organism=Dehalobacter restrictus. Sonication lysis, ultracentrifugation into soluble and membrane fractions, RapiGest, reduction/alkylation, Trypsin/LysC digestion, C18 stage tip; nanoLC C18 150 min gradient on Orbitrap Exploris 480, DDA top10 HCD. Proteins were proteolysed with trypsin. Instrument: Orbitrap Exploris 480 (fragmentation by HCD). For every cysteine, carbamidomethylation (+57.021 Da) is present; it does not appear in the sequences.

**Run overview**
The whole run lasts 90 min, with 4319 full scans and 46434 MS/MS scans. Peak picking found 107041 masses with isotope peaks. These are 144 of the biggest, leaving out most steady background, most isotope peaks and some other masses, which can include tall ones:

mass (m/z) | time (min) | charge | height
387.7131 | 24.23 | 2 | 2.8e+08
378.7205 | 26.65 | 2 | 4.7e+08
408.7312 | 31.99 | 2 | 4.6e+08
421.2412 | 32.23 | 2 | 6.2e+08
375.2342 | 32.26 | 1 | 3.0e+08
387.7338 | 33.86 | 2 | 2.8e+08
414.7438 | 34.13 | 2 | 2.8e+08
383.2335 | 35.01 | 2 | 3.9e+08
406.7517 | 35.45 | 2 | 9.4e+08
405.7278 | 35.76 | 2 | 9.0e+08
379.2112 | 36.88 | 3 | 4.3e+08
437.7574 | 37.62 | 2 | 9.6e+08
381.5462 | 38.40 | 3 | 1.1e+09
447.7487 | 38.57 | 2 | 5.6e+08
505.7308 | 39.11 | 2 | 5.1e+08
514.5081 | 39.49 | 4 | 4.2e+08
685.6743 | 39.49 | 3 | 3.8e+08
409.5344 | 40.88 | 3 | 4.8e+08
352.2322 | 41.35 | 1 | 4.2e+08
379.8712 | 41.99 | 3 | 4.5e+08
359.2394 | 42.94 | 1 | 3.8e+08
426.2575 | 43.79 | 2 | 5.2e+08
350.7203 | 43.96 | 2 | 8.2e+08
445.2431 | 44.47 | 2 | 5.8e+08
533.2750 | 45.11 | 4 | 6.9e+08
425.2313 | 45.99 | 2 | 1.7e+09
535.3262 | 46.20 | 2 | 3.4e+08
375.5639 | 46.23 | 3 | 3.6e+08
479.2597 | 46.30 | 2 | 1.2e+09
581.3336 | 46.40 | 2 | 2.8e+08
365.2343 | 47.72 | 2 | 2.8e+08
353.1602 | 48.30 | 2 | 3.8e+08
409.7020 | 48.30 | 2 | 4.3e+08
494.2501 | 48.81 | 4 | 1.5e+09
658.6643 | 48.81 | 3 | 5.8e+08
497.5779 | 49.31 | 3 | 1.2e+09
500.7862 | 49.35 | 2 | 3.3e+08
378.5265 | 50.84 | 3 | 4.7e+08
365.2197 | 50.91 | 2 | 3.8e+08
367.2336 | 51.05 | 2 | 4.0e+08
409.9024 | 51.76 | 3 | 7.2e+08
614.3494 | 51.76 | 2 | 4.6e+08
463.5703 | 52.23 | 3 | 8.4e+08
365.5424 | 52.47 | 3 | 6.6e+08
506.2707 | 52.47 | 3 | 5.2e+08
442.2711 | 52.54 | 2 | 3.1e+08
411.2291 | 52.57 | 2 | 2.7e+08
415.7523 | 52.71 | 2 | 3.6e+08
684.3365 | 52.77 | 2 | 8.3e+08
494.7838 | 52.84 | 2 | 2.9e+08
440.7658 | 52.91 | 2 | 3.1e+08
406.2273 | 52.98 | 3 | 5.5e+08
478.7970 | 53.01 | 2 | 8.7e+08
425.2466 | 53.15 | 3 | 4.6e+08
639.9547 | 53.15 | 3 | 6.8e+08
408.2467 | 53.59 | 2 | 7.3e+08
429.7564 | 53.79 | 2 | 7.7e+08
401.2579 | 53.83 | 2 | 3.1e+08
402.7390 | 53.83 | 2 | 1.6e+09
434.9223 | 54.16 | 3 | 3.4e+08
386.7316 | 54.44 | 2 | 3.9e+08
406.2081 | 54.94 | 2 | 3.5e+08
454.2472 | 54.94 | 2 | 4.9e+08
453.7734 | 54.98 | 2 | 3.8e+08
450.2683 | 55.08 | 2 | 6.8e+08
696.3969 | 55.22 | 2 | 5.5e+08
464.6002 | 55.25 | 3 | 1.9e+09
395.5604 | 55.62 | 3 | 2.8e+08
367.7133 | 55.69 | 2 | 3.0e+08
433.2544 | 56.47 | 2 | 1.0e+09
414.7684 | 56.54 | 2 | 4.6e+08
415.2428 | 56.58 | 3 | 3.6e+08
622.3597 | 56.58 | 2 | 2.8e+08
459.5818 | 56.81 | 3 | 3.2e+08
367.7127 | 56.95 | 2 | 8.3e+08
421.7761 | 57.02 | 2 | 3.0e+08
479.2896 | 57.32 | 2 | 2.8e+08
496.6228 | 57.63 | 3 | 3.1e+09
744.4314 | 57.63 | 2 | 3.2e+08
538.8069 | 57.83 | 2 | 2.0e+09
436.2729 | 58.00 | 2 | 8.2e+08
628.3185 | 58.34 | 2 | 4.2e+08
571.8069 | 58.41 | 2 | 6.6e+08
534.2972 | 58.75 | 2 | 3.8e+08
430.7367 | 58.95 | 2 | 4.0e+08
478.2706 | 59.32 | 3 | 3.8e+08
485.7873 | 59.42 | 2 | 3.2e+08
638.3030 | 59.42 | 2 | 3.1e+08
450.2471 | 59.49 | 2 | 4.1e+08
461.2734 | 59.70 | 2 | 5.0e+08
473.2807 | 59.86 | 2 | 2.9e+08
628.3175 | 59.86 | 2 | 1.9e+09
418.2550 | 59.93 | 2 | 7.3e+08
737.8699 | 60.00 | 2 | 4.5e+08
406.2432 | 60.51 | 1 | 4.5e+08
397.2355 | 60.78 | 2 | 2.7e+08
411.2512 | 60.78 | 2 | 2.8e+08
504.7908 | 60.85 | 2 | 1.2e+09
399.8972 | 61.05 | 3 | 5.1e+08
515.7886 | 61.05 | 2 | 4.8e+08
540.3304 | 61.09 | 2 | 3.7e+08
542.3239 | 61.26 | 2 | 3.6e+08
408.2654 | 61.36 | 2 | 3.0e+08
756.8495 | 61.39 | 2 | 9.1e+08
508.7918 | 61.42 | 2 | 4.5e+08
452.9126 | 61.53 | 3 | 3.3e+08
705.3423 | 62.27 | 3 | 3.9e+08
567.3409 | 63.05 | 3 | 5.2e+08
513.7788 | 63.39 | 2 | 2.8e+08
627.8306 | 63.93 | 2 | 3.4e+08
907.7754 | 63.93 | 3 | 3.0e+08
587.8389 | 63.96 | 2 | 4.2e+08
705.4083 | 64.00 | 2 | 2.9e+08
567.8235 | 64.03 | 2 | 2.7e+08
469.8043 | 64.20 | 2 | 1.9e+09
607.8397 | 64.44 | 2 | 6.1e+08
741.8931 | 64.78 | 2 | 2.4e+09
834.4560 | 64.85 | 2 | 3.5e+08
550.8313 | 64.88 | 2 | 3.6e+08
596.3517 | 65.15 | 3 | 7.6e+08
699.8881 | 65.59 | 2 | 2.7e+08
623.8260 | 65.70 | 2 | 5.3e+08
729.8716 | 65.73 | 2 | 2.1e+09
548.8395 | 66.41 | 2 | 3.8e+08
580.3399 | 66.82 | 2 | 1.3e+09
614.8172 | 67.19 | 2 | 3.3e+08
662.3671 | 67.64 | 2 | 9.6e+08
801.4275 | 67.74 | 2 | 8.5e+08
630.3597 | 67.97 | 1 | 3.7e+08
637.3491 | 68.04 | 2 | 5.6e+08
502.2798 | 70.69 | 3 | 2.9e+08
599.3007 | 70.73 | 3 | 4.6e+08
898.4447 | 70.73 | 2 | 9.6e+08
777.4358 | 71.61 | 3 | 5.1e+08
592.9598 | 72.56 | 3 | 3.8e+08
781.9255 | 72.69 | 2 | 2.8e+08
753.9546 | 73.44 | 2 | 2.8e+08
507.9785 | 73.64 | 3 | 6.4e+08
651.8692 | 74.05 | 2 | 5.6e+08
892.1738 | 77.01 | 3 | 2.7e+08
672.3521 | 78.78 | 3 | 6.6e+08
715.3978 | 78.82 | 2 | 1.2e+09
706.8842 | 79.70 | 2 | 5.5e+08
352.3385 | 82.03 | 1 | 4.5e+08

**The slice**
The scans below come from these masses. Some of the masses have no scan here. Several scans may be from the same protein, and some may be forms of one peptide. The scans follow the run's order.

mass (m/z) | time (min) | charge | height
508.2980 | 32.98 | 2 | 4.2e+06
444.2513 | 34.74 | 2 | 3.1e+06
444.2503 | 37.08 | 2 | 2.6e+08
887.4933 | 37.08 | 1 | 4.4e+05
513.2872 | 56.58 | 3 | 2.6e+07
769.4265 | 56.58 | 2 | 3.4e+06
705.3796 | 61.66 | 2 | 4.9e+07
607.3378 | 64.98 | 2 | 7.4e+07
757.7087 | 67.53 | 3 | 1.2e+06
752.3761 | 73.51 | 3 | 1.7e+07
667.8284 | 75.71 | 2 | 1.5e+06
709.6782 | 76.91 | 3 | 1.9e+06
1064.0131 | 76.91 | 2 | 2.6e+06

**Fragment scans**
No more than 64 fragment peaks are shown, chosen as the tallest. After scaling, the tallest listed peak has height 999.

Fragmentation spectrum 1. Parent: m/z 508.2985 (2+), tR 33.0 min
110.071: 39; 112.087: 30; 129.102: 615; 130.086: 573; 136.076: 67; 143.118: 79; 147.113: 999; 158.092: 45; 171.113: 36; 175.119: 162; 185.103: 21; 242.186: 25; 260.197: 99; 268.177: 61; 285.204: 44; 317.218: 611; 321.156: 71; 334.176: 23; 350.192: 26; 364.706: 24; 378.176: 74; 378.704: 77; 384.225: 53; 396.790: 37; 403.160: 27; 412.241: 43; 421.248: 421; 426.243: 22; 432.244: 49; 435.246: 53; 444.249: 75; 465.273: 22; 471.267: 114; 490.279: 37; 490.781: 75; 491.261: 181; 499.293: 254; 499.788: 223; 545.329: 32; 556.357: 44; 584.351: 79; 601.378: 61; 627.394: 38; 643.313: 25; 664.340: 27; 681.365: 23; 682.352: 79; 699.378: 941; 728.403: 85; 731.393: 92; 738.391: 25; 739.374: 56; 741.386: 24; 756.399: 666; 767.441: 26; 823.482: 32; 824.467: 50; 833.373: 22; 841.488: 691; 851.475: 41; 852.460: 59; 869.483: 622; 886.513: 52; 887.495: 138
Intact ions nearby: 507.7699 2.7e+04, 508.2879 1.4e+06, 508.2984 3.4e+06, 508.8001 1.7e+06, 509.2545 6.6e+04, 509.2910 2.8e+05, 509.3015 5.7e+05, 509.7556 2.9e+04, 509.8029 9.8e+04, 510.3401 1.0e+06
Candidates:
* KRGEIDGLK - 0.99
Fragment annotation: 112.087 -> Imm-R-NH3; 129.102 -> y1-H2O; 130.086 -> y1-NH3; 143.118 -> int(GL-CO); 147.113 -> y1; 171.113 -> int(GL); 242.186 -> y2-H2O; 260.197 -> y2; 268.177 -> b2-NH3; 285.204 -> b2; 317.218 -> y3; 350.192 -> b6²⁺; 378.704 -> b7²⁺; 426.243 -> b8-H2O²⁺; 432.244 -> y4; 435.246 -> b8²⁺; 444.249 -> y8²⁺; 471.267 -> b4; 499.293 -> precursor-H2O²⁺; 499.788 -> precursor-NH3²⁺; 545.329 -> y5; 556.357 -> a5; 584.351 -> b5; 681.365 -> b6-H2O; 682.352 -> b6-NH3; 699.378 -> b6; 728.403 -> a7; 731.393 -> y7; 738.391 -> b7-H2O; 739.374 -> b7-NH3; 756.399 -> b7; 841.488 -> a8; 851.475 -> b8-H2O; 852.460 -> b8-NH3; 869.483 -> b8; 887.495 -> y8

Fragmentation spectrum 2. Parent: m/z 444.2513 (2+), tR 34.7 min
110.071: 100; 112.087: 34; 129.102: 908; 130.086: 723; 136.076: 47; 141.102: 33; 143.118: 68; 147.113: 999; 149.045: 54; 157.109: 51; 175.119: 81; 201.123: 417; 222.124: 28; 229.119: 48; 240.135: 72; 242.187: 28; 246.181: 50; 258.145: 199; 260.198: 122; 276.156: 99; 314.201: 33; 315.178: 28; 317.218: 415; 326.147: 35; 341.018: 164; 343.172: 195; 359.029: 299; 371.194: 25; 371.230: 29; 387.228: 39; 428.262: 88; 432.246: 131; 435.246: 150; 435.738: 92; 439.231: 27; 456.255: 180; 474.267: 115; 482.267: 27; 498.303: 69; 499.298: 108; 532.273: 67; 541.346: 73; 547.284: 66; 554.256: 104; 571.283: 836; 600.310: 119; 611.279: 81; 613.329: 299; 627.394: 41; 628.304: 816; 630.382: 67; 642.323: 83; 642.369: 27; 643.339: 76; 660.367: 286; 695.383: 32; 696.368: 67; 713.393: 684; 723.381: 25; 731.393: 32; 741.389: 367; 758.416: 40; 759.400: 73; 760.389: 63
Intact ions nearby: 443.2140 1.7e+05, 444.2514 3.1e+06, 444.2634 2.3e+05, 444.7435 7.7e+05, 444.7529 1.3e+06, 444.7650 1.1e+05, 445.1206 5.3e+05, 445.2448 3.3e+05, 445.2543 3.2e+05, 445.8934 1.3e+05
Against scan 1, the neutral mass is about 128.09 Da lighter. The peaks in common include scan 1's y1, y2, y3, y4 and y7. Shifted by that mass: that scan's b4 to 343.172 (b3 here), b5 to 456.255 (b4 here), b6 to 571.283 (b5 here), b7 to 628.304 (b6 here), b8 to 741.389 (b7 here).
Candidates:
* RGEIDGLK - 0.99
Fragment annotation: 112.087 -> Imm-R-NH3; 129.102 -> y1-H2O; 130.086 -> y1-NH3; 147.113 -> y1; 242.187 -> y2-H2O; 260.198 -> y2; 315.178 -> a3; 317.218 -> y3; 326.147 -> b3-NH3; 343.172 -> b3; 371.194 -> b7²⁺; 428.262 -> a4; 432.246 -> y4; 435.246 -> precursor-H2O²⁺; 435.738 -> precursor-NH3²⁺; 439.231 -> b4-NH3; 456.255 -> b4; 554.256 -> b5-NH3; 571.283 -> b5; 600.310 -> a6; 611.279 -> b6-NH3; 628.304 -> b6; 713.393 -> a7; 723.381 -> b7-H2O; 731.393 -> y7; 741.389 -> b7
Looks chimeric with: DIIRDEK (2+), giving 229.119 -> b2; 276.156 -> y2; 498.303 -> b4; 547.284 -> y4; 613.329 -> b5; 660.367 -> y5

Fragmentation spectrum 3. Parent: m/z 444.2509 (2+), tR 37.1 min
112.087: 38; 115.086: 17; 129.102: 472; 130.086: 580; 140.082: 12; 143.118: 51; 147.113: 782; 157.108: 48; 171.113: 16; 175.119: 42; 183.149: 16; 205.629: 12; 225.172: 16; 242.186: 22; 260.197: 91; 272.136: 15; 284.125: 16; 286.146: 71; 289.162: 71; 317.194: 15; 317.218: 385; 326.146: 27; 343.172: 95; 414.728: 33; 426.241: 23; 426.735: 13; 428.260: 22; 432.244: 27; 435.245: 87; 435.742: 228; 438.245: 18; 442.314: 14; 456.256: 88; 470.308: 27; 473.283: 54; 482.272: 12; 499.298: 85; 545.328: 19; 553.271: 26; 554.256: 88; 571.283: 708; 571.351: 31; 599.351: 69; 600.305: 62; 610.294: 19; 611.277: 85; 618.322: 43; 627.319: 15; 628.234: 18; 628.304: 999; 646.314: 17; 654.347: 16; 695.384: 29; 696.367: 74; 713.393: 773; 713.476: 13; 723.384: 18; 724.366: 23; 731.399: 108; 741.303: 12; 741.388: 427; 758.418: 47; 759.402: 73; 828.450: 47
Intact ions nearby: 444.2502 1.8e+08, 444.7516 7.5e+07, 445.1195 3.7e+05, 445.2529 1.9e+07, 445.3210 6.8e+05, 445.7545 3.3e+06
Same precursor as scan 2, but 2 min later. Recurring here: scan 2's b5, b6, b7, y1, y2, y3, y4 and y7.
Candidates:
* RGEIDGLK - 0.99
Fragment annotation: 112.087 -> Imm-R-NH3; 129.102 -> y1-H2O; 130.086 -> y1-NH3; 143.118 -> int(GL-CO); 147.113 -> y1; 171.113 -> int(GL); 242.186 -> y2-H2O; 260.197 -> y2; 286.146 -> b5²⁺; 317.218 -> y3; 326.146 -> b3-NH3; 343.172 -> b3; 428.260 -> a4; 432.244 -> y4; 435.245 -> precursor-H2O²⁺; 438.245 -> b4-H2O; 456.256 -> b4; 545.328 -> y5; 553.271 -> b5-H2O; 554.256 -> b5-NH3; 571.283 -> b5; 600.305 -> a6; 610.294 -> b6-H2O; 611.277 -> b6-NH3; 628.304 -> b6; 713.393 -> a7; 723.384 -> b7-H2O; 724.366 -> b7-NH3; 731.399 -> y7; 741.388 -> b7

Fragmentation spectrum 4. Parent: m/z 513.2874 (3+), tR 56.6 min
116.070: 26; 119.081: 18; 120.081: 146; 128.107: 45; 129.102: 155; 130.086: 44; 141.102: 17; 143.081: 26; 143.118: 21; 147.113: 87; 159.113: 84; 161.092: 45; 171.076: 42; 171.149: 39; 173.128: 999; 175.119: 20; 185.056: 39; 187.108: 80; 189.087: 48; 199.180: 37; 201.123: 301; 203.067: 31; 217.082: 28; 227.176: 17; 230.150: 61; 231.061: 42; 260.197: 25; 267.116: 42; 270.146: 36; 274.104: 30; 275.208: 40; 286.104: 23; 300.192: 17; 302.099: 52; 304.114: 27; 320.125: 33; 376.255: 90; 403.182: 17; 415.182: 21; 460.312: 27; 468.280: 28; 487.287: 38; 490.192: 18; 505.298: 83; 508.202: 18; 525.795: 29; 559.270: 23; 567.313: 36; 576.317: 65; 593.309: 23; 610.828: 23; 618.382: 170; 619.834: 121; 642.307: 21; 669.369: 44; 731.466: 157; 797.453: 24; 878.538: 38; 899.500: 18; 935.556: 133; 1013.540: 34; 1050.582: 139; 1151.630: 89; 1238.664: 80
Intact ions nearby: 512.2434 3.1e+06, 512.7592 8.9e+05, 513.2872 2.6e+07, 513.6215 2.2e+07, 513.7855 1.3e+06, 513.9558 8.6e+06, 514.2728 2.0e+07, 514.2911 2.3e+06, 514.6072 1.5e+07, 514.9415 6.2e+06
Candidates:
* TVVSTDGFLLETKK - 0.99
Fragment annotation: 120.081 -> Imm-F; 129.102 -> y1-H2O; 130.086 -> y1-NH3; 147.113 -> y1; 159.113 -> int(VS-CO); 161.092 -> int(ST-CO); 171.076 -> int(ST-H2O); 173.128 -> a2; 187.108 -> int(VS); 189.087 -> int(ST); 199.180 -> int(LL-CO); 201.123 -> b2; 217.082 -> int(TD); 227.176 -> int(LL); 230.150 -> int(TK); 274.104 -> int(TDG); 275.208 -> y2; 286.104 -> int(STD-H2O); 300.192 -> b3; 304.114 -> int(STD); 320.125 -> int(DGF); 376.255 -> y3; 403.182 -> int(VSTD); 468.280 -> y8²⁺; 487.287 -> y4-H2O; 505.298 -> y4; 525.795 -> y9²⁺; 567.313 -> y10-H2O²⁺; 576.317 -> y10²⁺; 610.828 -> y11-H2O²⁺; 618.382 -> y5; 619.834 -> y11²⁺; 642.307 -> b7-H2O; 669.369 -> y12²⁺; 731.466 -> y6; 878.538 -> y7; 935.556 -> y8; 1050.582 -> y9; 1151.630 -> y10; 1238.664 -> y11

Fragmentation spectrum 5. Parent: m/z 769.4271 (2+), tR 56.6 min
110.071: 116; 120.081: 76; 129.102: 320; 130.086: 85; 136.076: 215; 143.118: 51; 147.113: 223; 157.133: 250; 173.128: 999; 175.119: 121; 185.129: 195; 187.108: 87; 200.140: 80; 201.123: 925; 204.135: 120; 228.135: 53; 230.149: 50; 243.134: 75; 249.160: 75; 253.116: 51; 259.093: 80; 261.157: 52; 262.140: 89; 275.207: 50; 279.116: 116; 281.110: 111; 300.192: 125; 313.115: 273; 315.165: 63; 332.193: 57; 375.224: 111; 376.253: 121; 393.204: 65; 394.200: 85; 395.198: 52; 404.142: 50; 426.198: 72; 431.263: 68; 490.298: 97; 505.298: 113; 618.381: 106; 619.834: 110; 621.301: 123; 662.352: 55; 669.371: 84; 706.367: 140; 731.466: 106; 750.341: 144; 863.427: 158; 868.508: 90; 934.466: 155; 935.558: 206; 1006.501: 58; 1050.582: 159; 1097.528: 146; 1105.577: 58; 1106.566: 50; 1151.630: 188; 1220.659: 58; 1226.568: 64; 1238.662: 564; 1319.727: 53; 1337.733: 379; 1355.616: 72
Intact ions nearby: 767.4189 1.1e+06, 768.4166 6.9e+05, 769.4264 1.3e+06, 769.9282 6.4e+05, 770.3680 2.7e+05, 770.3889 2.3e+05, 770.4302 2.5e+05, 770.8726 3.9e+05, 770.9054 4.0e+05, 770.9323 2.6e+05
Same neutral mass as scan 4, in a different charge state and at about the same time. Shared peaks include that scan's y5, y6, y8, y9, y10, y11, y11²⁺ and y12²⁺.
Candidates:
* TVVSTDGFLLETKK - 0.99
Fragment annotation: 120.081 -> Imm-F; 129.102 -> y1-H2O; 130.086 -> y1-NH3; 147.113 -> y1; 173.128 -> a2; 187.108 -> int(VS); 201.123 -> b2; 230.149 -> int(TK); 243.134 -> int(LE); 261.157 -> int(FL); 275.207 -> y2; 300.192 -> b3; 376.253 -> y3; 431.263 -> int(GFLL); 505.298 -> y4; 618.381 -> y5; 619.834 -> y11²⁺; 669.371 -> y12²⁺; 731.466 -> y6; 935.558 -> y8; 1050.582 -> y9; 1151.630 -> y10; 1220.659 -> y11-H2O; 1238.662 -> y11; 1319.727 -> y12-H2O; 1337.733 -> y12

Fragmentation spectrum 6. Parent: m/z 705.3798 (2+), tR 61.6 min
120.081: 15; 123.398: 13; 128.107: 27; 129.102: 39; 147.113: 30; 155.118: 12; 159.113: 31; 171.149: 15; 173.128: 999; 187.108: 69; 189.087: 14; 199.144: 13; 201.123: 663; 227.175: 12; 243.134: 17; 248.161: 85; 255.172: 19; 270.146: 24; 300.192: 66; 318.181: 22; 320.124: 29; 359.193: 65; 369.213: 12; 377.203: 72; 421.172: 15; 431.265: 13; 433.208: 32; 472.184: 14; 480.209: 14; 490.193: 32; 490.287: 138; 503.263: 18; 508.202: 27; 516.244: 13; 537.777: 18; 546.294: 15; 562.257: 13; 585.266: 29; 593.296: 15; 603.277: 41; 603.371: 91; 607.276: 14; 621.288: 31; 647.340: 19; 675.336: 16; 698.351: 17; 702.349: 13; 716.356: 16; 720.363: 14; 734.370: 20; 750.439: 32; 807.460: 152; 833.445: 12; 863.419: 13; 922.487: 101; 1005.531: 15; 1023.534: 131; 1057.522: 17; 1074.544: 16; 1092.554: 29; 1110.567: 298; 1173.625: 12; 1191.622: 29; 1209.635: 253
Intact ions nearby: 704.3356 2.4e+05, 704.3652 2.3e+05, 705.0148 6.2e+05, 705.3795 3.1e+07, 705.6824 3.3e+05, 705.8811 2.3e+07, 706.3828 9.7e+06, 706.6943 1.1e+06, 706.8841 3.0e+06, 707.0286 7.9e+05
Relative to scan 5, this peptide measures about 128.09 Da lighter. Shared peaks include scan 5's b2, b3 and y1. Shifted by that mass: scan 5's y3 to 248.161 (y2 here), y4 to 377.203 (y3 here), y5 to 490.287 (y4 here), y6 to 603.371 (y5 here), y8 to 807.460 (y7 here).
Candidates:
* TVVSTDGFLLETK - 0.99
Fragment annotation: 120.081 -> Imm-F; 129.102 -> y1-H2O; 147.113 -> y1; 159.113 -> int(VS-CO); 171.149 -> int(VV-CO); 173.128 -> a2; 187.108 -> int(VS); 189.087 -> int(ST); 199.144 -> int(VV); 201.123 -> b2; 227.175 -> int(LL); 243.134 -> int(LE); 248.161 -> y2; 300.192 -> b3; 318.181 -> int(GFL); 320.124 -> int(DGF); 359.193 -> y3-H2O; 369.213 -> b4-H2O; 377.203 -> y3; 421.172 -> int(TDGF); 431.265 -> int(GFLL); 433.208 -> int(DGFL); 490.287 -> y4; 503.263 -> y9-H2O²⁺; 603.371 -> y5; 750.439 -> y6; 807.460 -> y7; 922.487 -> y8; 1005.531 -> y9-H2O; 1023.534 -> y9; 1092.554 -> y10-H2O; 1110.567 -> y10; 1191.622 -> y11-H2O; 1209.635 -> y11

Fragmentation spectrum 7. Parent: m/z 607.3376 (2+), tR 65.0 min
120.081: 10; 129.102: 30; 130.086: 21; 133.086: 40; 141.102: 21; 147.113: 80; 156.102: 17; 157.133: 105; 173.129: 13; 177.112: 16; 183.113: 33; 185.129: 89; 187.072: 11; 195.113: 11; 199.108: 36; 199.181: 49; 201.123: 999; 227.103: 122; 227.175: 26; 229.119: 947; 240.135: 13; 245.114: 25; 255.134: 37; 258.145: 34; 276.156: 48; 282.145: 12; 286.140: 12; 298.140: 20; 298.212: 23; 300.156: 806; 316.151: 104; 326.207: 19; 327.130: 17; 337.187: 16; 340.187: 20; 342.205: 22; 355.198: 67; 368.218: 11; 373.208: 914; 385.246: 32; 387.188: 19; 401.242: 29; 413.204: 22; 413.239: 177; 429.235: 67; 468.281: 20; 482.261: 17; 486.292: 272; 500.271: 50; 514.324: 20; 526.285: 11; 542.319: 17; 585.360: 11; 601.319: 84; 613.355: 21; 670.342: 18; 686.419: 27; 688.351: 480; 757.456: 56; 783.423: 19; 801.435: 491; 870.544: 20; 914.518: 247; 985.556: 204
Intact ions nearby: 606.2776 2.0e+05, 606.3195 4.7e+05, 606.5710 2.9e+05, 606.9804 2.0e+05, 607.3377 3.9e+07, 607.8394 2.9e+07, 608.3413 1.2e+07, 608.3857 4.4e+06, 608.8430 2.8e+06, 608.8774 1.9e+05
Candidates:
* DLALISDLPEK - 0.99
Fragment annotation: 129.102 -> y1-H2O; 130.086 -> y1-NH3; 147.113 -> y1; 157.133 -> int(LA-CO); 185.129 -> int(LA); 199.108 -> int(PE-CO); 199.181 -> int(LI-CO); 201.123 -> a2; 227.103 -> int(PE); 227.175 -> int(LI); 229.119 -> b2; 258.145 -> y2-H2O; 276.156 -> y2; 282.145 -> b3-H2O; 298.140 -> int(ISD-H2O); 298.212 -> int(LAL); 300.156 -> b3; 316.151 -> int(ISD); 340.187 -> int(LPE); 355.198 -> y3-H2O; 373.208 -> y3; 385.246 -> a4; 413.204 -> int(SDLP); 413.239 -> b4; 429.235 -> int(LISD); 468.281 -> y4-H2O; 486.292 -> y4; 585.360 -> a6; 601.319 -> y5; 613.355 -> b6; 670.342 -> y6-H2O; 688.351 -> y6; 783.423 -> y7-H2O; 801.435 -> y7; 914.518 -> y8; 985.556 -> y9

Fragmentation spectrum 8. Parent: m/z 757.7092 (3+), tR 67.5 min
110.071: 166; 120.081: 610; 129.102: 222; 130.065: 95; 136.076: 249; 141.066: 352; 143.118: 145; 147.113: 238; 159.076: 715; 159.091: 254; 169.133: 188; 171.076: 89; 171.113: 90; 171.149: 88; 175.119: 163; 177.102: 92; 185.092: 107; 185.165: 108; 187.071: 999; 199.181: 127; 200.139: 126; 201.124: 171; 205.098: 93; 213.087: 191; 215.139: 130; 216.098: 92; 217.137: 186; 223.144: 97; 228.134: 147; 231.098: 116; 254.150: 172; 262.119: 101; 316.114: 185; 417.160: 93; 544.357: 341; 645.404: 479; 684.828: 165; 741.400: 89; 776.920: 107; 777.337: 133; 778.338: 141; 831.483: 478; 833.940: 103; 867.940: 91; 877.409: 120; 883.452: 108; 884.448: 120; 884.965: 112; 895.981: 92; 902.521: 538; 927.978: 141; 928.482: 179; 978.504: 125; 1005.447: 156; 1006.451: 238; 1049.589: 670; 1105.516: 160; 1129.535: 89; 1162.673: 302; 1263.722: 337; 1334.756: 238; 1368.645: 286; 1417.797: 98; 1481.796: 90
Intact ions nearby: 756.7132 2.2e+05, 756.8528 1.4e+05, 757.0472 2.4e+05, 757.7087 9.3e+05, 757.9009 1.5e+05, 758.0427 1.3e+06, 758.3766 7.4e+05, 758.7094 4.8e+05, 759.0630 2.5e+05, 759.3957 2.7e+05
Candidates:
* GEETSTNAM(ox)ATLFAWTGALRK - 0.99
Fragment annotation: 120.081 -> Imm-F; 129.102 -> y1-H2O; 147.113 -> y1; 159.076 -> a2; 159.091 -> Imm-W; 187.071 -> b2; 200.139 -> y3-NH3²⁺; 213.087 -> int(ET-H2O); 215.139 -> int(TL); 216.098 -> int(TN); 231.098 -> int(ET); 316.114 -> b3; 417.160 -> b4; 544.357 -> y5; 645.404 -> y6; 741.400 -> y13²⁺; 776.920 -> y14²⁺; 831.483 -> y7; 833.940 -> y15²⁺; 895.981 -> y17-CH4SO²⁺; 902.521 -> y8; 927.978 -> y17²⁺; 928.482 -> y17²⁺ iso1; 978.504 -> y18²⁺; 1049.589 -> y9; 1162.673 -> y10; 1263.722 -> y11; 1334.756 -> y12; 1417.797 -> y13-CH4SO; 1481.796 -> y13

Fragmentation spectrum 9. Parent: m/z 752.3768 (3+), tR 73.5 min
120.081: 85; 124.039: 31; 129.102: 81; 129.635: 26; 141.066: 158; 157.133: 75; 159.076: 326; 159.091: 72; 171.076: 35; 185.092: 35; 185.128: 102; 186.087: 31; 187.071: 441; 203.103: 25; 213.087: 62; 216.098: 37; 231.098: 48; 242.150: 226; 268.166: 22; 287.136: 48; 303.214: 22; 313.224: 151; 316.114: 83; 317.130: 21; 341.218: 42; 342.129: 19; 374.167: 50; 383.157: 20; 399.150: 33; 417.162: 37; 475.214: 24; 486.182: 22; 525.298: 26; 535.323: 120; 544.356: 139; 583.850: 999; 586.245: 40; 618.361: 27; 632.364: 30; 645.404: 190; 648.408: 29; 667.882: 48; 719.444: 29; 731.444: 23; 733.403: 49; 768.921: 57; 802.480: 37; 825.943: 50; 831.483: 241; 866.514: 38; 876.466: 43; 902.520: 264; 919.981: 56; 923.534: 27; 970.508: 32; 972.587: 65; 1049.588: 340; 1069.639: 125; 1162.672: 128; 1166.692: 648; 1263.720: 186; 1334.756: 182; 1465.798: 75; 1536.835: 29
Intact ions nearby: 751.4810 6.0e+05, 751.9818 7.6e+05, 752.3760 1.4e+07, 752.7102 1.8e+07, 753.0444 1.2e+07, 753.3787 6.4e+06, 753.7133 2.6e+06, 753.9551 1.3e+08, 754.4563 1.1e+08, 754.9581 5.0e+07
Relative to scan 8, this peptide measures about 16.00 Da lighter. Recurring here: scan 8's y5, y6, y7, y8, y9, y10, y11 and y12. Moved by the same mass, divided by the ion's charge: scan 8's y13 to 1465.798, y13²⁺ to 733.403, y14²⁺ to 768.921, y15²⁺ to 825.943, y17²⁺ to 919.981.
Candidates:
* GEETSTNAMATLFAWTGALRK - 0.99
Fragment annotation: 120.081 -> Imm-F; 129.102 -> y1-H2O; 157.133 -> int(AL-CO); 159.076 -> a2; 159.091 -> Imm-W; 185.128 -> int(AL); 186.087 -> int(NA); 187.071 -> b2; 203.103 -> int(ET-CO); 213.087 -> int(ET-H2O); 216.098 -> int(TN); 231.098 -> int(ET); 242.150 -> int(GAL); 287.136 -> int(TNA); 303.214 -> y2; 316.114 -> b3; 317.130 -> int(NAM); 374.167 -> int(STNA); 399.150 -> b4-H2O; 417.162 -> b4; 486.182 -> b5-H2O; 525.298 -> y9²⁺; 544.356 -> y5; 632.364 -> y11²⁺; 645.404 -> y6; 667.882 -> y12²⁺; 733.403 -> y13²⁺; 768.921 -> y14²⁺; 825.943 -> y15²⁺; 831.483 -> y7; 876.466 -> y16²⁺; 902.520 -> y8; 919.981 -> y17²⁺; 970.508 -> y18²⁺; 1049.588 -> y9; 1162.672 -> y10; 1263.720 -> y11; 1334.756 -> y12; 1465.798 -> y13; 1536.835 -> y14

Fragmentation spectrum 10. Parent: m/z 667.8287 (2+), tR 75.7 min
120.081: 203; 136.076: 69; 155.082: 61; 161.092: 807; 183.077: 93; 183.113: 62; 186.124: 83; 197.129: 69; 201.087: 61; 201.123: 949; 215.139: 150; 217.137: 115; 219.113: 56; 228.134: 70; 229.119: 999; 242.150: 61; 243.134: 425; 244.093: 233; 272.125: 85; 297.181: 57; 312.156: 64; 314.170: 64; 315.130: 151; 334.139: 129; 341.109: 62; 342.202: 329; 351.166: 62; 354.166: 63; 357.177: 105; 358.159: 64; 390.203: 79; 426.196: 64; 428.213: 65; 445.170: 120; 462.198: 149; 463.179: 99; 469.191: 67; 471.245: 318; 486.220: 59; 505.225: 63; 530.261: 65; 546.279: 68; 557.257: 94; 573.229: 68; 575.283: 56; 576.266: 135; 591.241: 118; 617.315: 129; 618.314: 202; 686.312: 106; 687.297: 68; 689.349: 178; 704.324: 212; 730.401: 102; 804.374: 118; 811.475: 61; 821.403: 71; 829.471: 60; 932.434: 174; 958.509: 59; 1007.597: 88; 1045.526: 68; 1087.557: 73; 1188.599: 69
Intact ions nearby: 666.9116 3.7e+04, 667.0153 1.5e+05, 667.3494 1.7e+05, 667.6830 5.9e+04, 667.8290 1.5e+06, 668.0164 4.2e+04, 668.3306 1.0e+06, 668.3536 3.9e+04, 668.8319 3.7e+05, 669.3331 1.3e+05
Candidates:
* DLIEFADQLEAA - 0.99
Fragment annotation: 120.081 -> Imm-F; 161.092 -> y2; 183.077 -> int(EA-H2O); 201.087 -> int(EA); 201.123 -> a2; 215.139 -> int(IE-CO); 219.113 -> int(FA); 229.119 -> b2; 242.150 -> int(QL); 243.134 -> int(IE); 244.093 -> int(DQ); 272.125 -> y3-H2O; 314.170 -> int(LEA); 315.130 -> int(ADQ); 334.139 -> int(FAD); 342.202 -> b3; 357.177 -> int(DQL); 390.203 -> int(IEF); 428.213 -> int(ADQL); 462.198 -> int(FADQ); 463.179 -> int(EFAD); 471.245 -> b4; 486.220 -> int(DQLE); 618.314 -> b5; 689.349 -> b6; 804.374 -> b7; 932.434 -> b8; 1045.526 -> b9

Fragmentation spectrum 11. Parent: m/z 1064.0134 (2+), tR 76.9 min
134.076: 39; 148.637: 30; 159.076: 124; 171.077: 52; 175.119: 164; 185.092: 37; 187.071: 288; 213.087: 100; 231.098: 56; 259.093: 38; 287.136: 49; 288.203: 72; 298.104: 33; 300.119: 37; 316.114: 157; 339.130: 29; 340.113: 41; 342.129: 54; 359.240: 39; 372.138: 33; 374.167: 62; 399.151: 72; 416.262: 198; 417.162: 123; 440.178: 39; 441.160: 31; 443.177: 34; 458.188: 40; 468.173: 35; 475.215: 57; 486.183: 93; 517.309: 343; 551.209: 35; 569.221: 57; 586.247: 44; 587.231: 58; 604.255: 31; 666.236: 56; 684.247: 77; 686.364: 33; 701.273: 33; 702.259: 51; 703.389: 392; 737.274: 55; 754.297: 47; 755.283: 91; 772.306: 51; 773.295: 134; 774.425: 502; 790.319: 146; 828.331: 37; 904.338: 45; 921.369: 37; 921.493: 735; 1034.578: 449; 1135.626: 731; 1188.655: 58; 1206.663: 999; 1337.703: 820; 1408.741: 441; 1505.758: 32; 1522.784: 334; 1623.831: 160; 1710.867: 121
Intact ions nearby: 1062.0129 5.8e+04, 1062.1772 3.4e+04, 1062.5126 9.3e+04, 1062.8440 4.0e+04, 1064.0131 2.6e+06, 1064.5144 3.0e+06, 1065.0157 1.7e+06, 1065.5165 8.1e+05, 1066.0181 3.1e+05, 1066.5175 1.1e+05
Against scan 9, the neutral mass is about 128.10 Da lighter. Recurring here: that scan's b2, b3 and b4. Moved by the same mass: that scan's y2 to 175.119 (y1 here), y5 to 416.262 (y4 here), y6 to 517.309 (y5 here), y7 to 703.389 (y6 here), y8 to 774.425 (y7 here).
Candidates:
* GEETSTNAMATLFAWTGALR - 0.99
Fragment annotation: 159.076 -> a2; 175.119 -> y1; 187.071 -> b2; 213.087 -> int(ET-H2O); 231.098 -> int(ET); 259.093 -> int(EE); 287.136 -> int(TNA); 288.203 -> y2; 298.104 -> b3-H2O; 316.114 -> b3; 359.240 -> y3; 374.167 -> int(STNA); 399.151 -> b4-H2O; 416.262 -> y4; 417.162 -> b4; 486.183 -> b5-H2O; 517.309 -> y5; 587.231 -> b6-H2O; 686.364 -> y6-NH3; 701.273 -> b7-H2O; 702.259 -> b7-NH3; 703.389 -> y6; 772.306 -> b8-H2O; 773.295 -> b8-NH3; 774.425 -> y7; 790.319 -> b8; 904.338 -> b9-NH3; 921.369 -> b9; 921.493 -> y8; 1034.578 -> y9; 1135.626 -> y10; 1188.655 -> y11-H2O; 1206.663 -> y11; 1337.703 -> y12; 1408.741 -> y13; 1505.758 -> y14-NH3; 1522.784 -> y14; 1623.831 -> y15; 1710.867 -> y16

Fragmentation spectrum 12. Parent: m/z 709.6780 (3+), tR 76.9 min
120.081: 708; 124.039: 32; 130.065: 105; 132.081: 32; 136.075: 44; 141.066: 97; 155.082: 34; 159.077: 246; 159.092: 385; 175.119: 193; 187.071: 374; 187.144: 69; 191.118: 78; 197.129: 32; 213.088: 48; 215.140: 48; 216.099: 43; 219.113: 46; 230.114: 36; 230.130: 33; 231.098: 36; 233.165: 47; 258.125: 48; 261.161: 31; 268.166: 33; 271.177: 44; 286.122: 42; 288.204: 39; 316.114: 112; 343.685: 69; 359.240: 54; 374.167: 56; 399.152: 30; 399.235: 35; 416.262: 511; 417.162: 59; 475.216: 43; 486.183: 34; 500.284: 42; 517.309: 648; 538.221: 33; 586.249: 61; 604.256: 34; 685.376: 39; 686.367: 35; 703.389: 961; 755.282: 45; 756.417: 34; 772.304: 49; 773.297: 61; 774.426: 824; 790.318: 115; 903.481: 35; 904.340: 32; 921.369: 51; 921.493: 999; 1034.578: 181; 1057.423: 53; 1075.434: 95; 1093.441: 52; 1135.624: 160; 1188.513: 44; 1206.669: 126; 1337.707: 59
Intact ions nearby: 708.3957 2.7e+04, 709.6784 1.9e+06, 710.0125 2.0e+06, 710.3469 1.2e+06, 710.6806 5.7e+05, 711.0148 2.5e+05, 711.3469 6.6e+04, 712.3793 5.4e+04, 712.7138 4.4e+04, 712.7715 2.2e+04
Same neutral mass as scan 11, in a different charge state and at about the same time. Recurring here: scan 11's y5, y6, y7, y8, y9, y10, y11 and y12.
Candidates:
* GEETSTNAMATLFAWTGALR - 0.99
Fragment annotation: 120.081 -> Imm-F; 159.077 -> a2; 159.092 -> Imm-W; 175.119 -> y1; 187.071 -> b2; 187.144 -> int(TL-CO); 191.118 -> int(FA-CO); 197.129 -> int(TL-H2O); 213.088 -> int(ET-H2O); 215.140 -> int(TL); 216.099 -> int(TN); 219.113 -> int(FA); 230.114 -> int(TGA); 230.130 -> int(AW-CO); 231.098 -> int(ET); 233.165 -> int(LF-CO); 258.125 -> int(AW); 261.161 -> int(LF); 271.177 -> y2-NH3; 288.204 -> y2; 316.114 -> b3; 343.685 -> y6-NH3²⁺; 359.240 -> y3; 374.167 -> int(STNA); 399.152 -> b4-H2O; 399.235 -> y4-NH3; 416.262 -> y4; 417.162 -> b4; 486.183 -> b5-H2O; 500.284 -> y5-NH3; 517.309 -> y5; 685.376 -> y6-H2O; 686.367 -> y6-NH3; 703.389 -> y6; 756.417 -> y7-H2O; 772.304 -> b8-H2O; 773.297 -> b8-NH3; 774.426 -> y7; 790.318 -> b8; 903.481 -> y8-H2O; 904.340 -> b9-NH3; 921.369 -> b9; 921.493 -> y8; 1034.578 -> y9; 1075.434 -> b11-H2O; 1093.441 -> b11; 1135.624 -> y10; 1188.513 -> b12-H2O; 1206.669 -> y11; 1337.707 -> y12

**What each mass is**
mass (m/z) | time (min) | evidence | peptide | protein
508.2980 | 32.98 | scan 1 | KRGEIDGLK | Isocitrate dehydrogenase [NADP] (A0A857DJC6)
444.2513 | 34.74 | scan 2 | RGEIDGLK | Isocitrate dehydrogenase [NADP] (A0A857DJC6)
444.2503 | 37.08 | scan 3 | RGEIDGLK | Isocitrate dehydrogenase [NADP] (A0A857DJC6)
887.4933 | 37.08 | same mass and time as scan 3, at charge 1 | RGEIDGLK | Isocitrate dehydrogenase [NADP] (A0A857DJC6)
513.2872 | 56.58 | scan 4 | TVVSTDGFLLETKK | Isocitrate dehydrogenase [NADP] (A0A857DJC6)
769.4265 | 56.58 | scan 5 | TVVSTDGFLLETKK | Isocitrate dehydrogenase [NADP] (A0A857DJC6)
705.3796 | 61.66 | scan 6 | TVVSTDGFLLETK | Isocitrate dehydrogenase [NADP] (A0A857DJC6)
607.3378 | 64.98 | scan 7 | DLALISDLPEK | Isocitrate dehydrogenase [NADP] (A0A857DJC6)
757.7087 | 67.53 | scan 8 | GEETSTNAM(ox)ATLFAWTGALRK | Isocitrate dehydrogenase [NADP] (A0A857DJC6)
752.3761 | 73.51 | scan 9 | GEETSTNAMATLFAWTGALRK | Isocitrate dehydrogenase [NADP] (A0A857DJC6)
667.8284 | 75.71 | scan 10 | DLIEFADQLEAA | Isocitrate dehydrogenase [NADP] (A0A857DJC6)
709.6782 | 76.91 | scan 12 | GEETSTNAMATLFAWTGALR | Isocitrate dehydrogenase [NADP] (A0A857DJC6)
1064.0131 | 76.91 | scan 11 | GEETSTNAMATLFAWTGALR | Isocitrate dehydrogenase [NADP] (A0A857DJC6)

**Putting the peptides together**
- Scans 1, 2, 3, 4, 5, 6, 7, 8, 9, 10, 11 and 12: 8 peptides of Isocitrate dehydrogenase [NADP] (GQ588_09790, A0A857DJC6). These scans cover residues 319-359 and 372-396 of its 403 residues.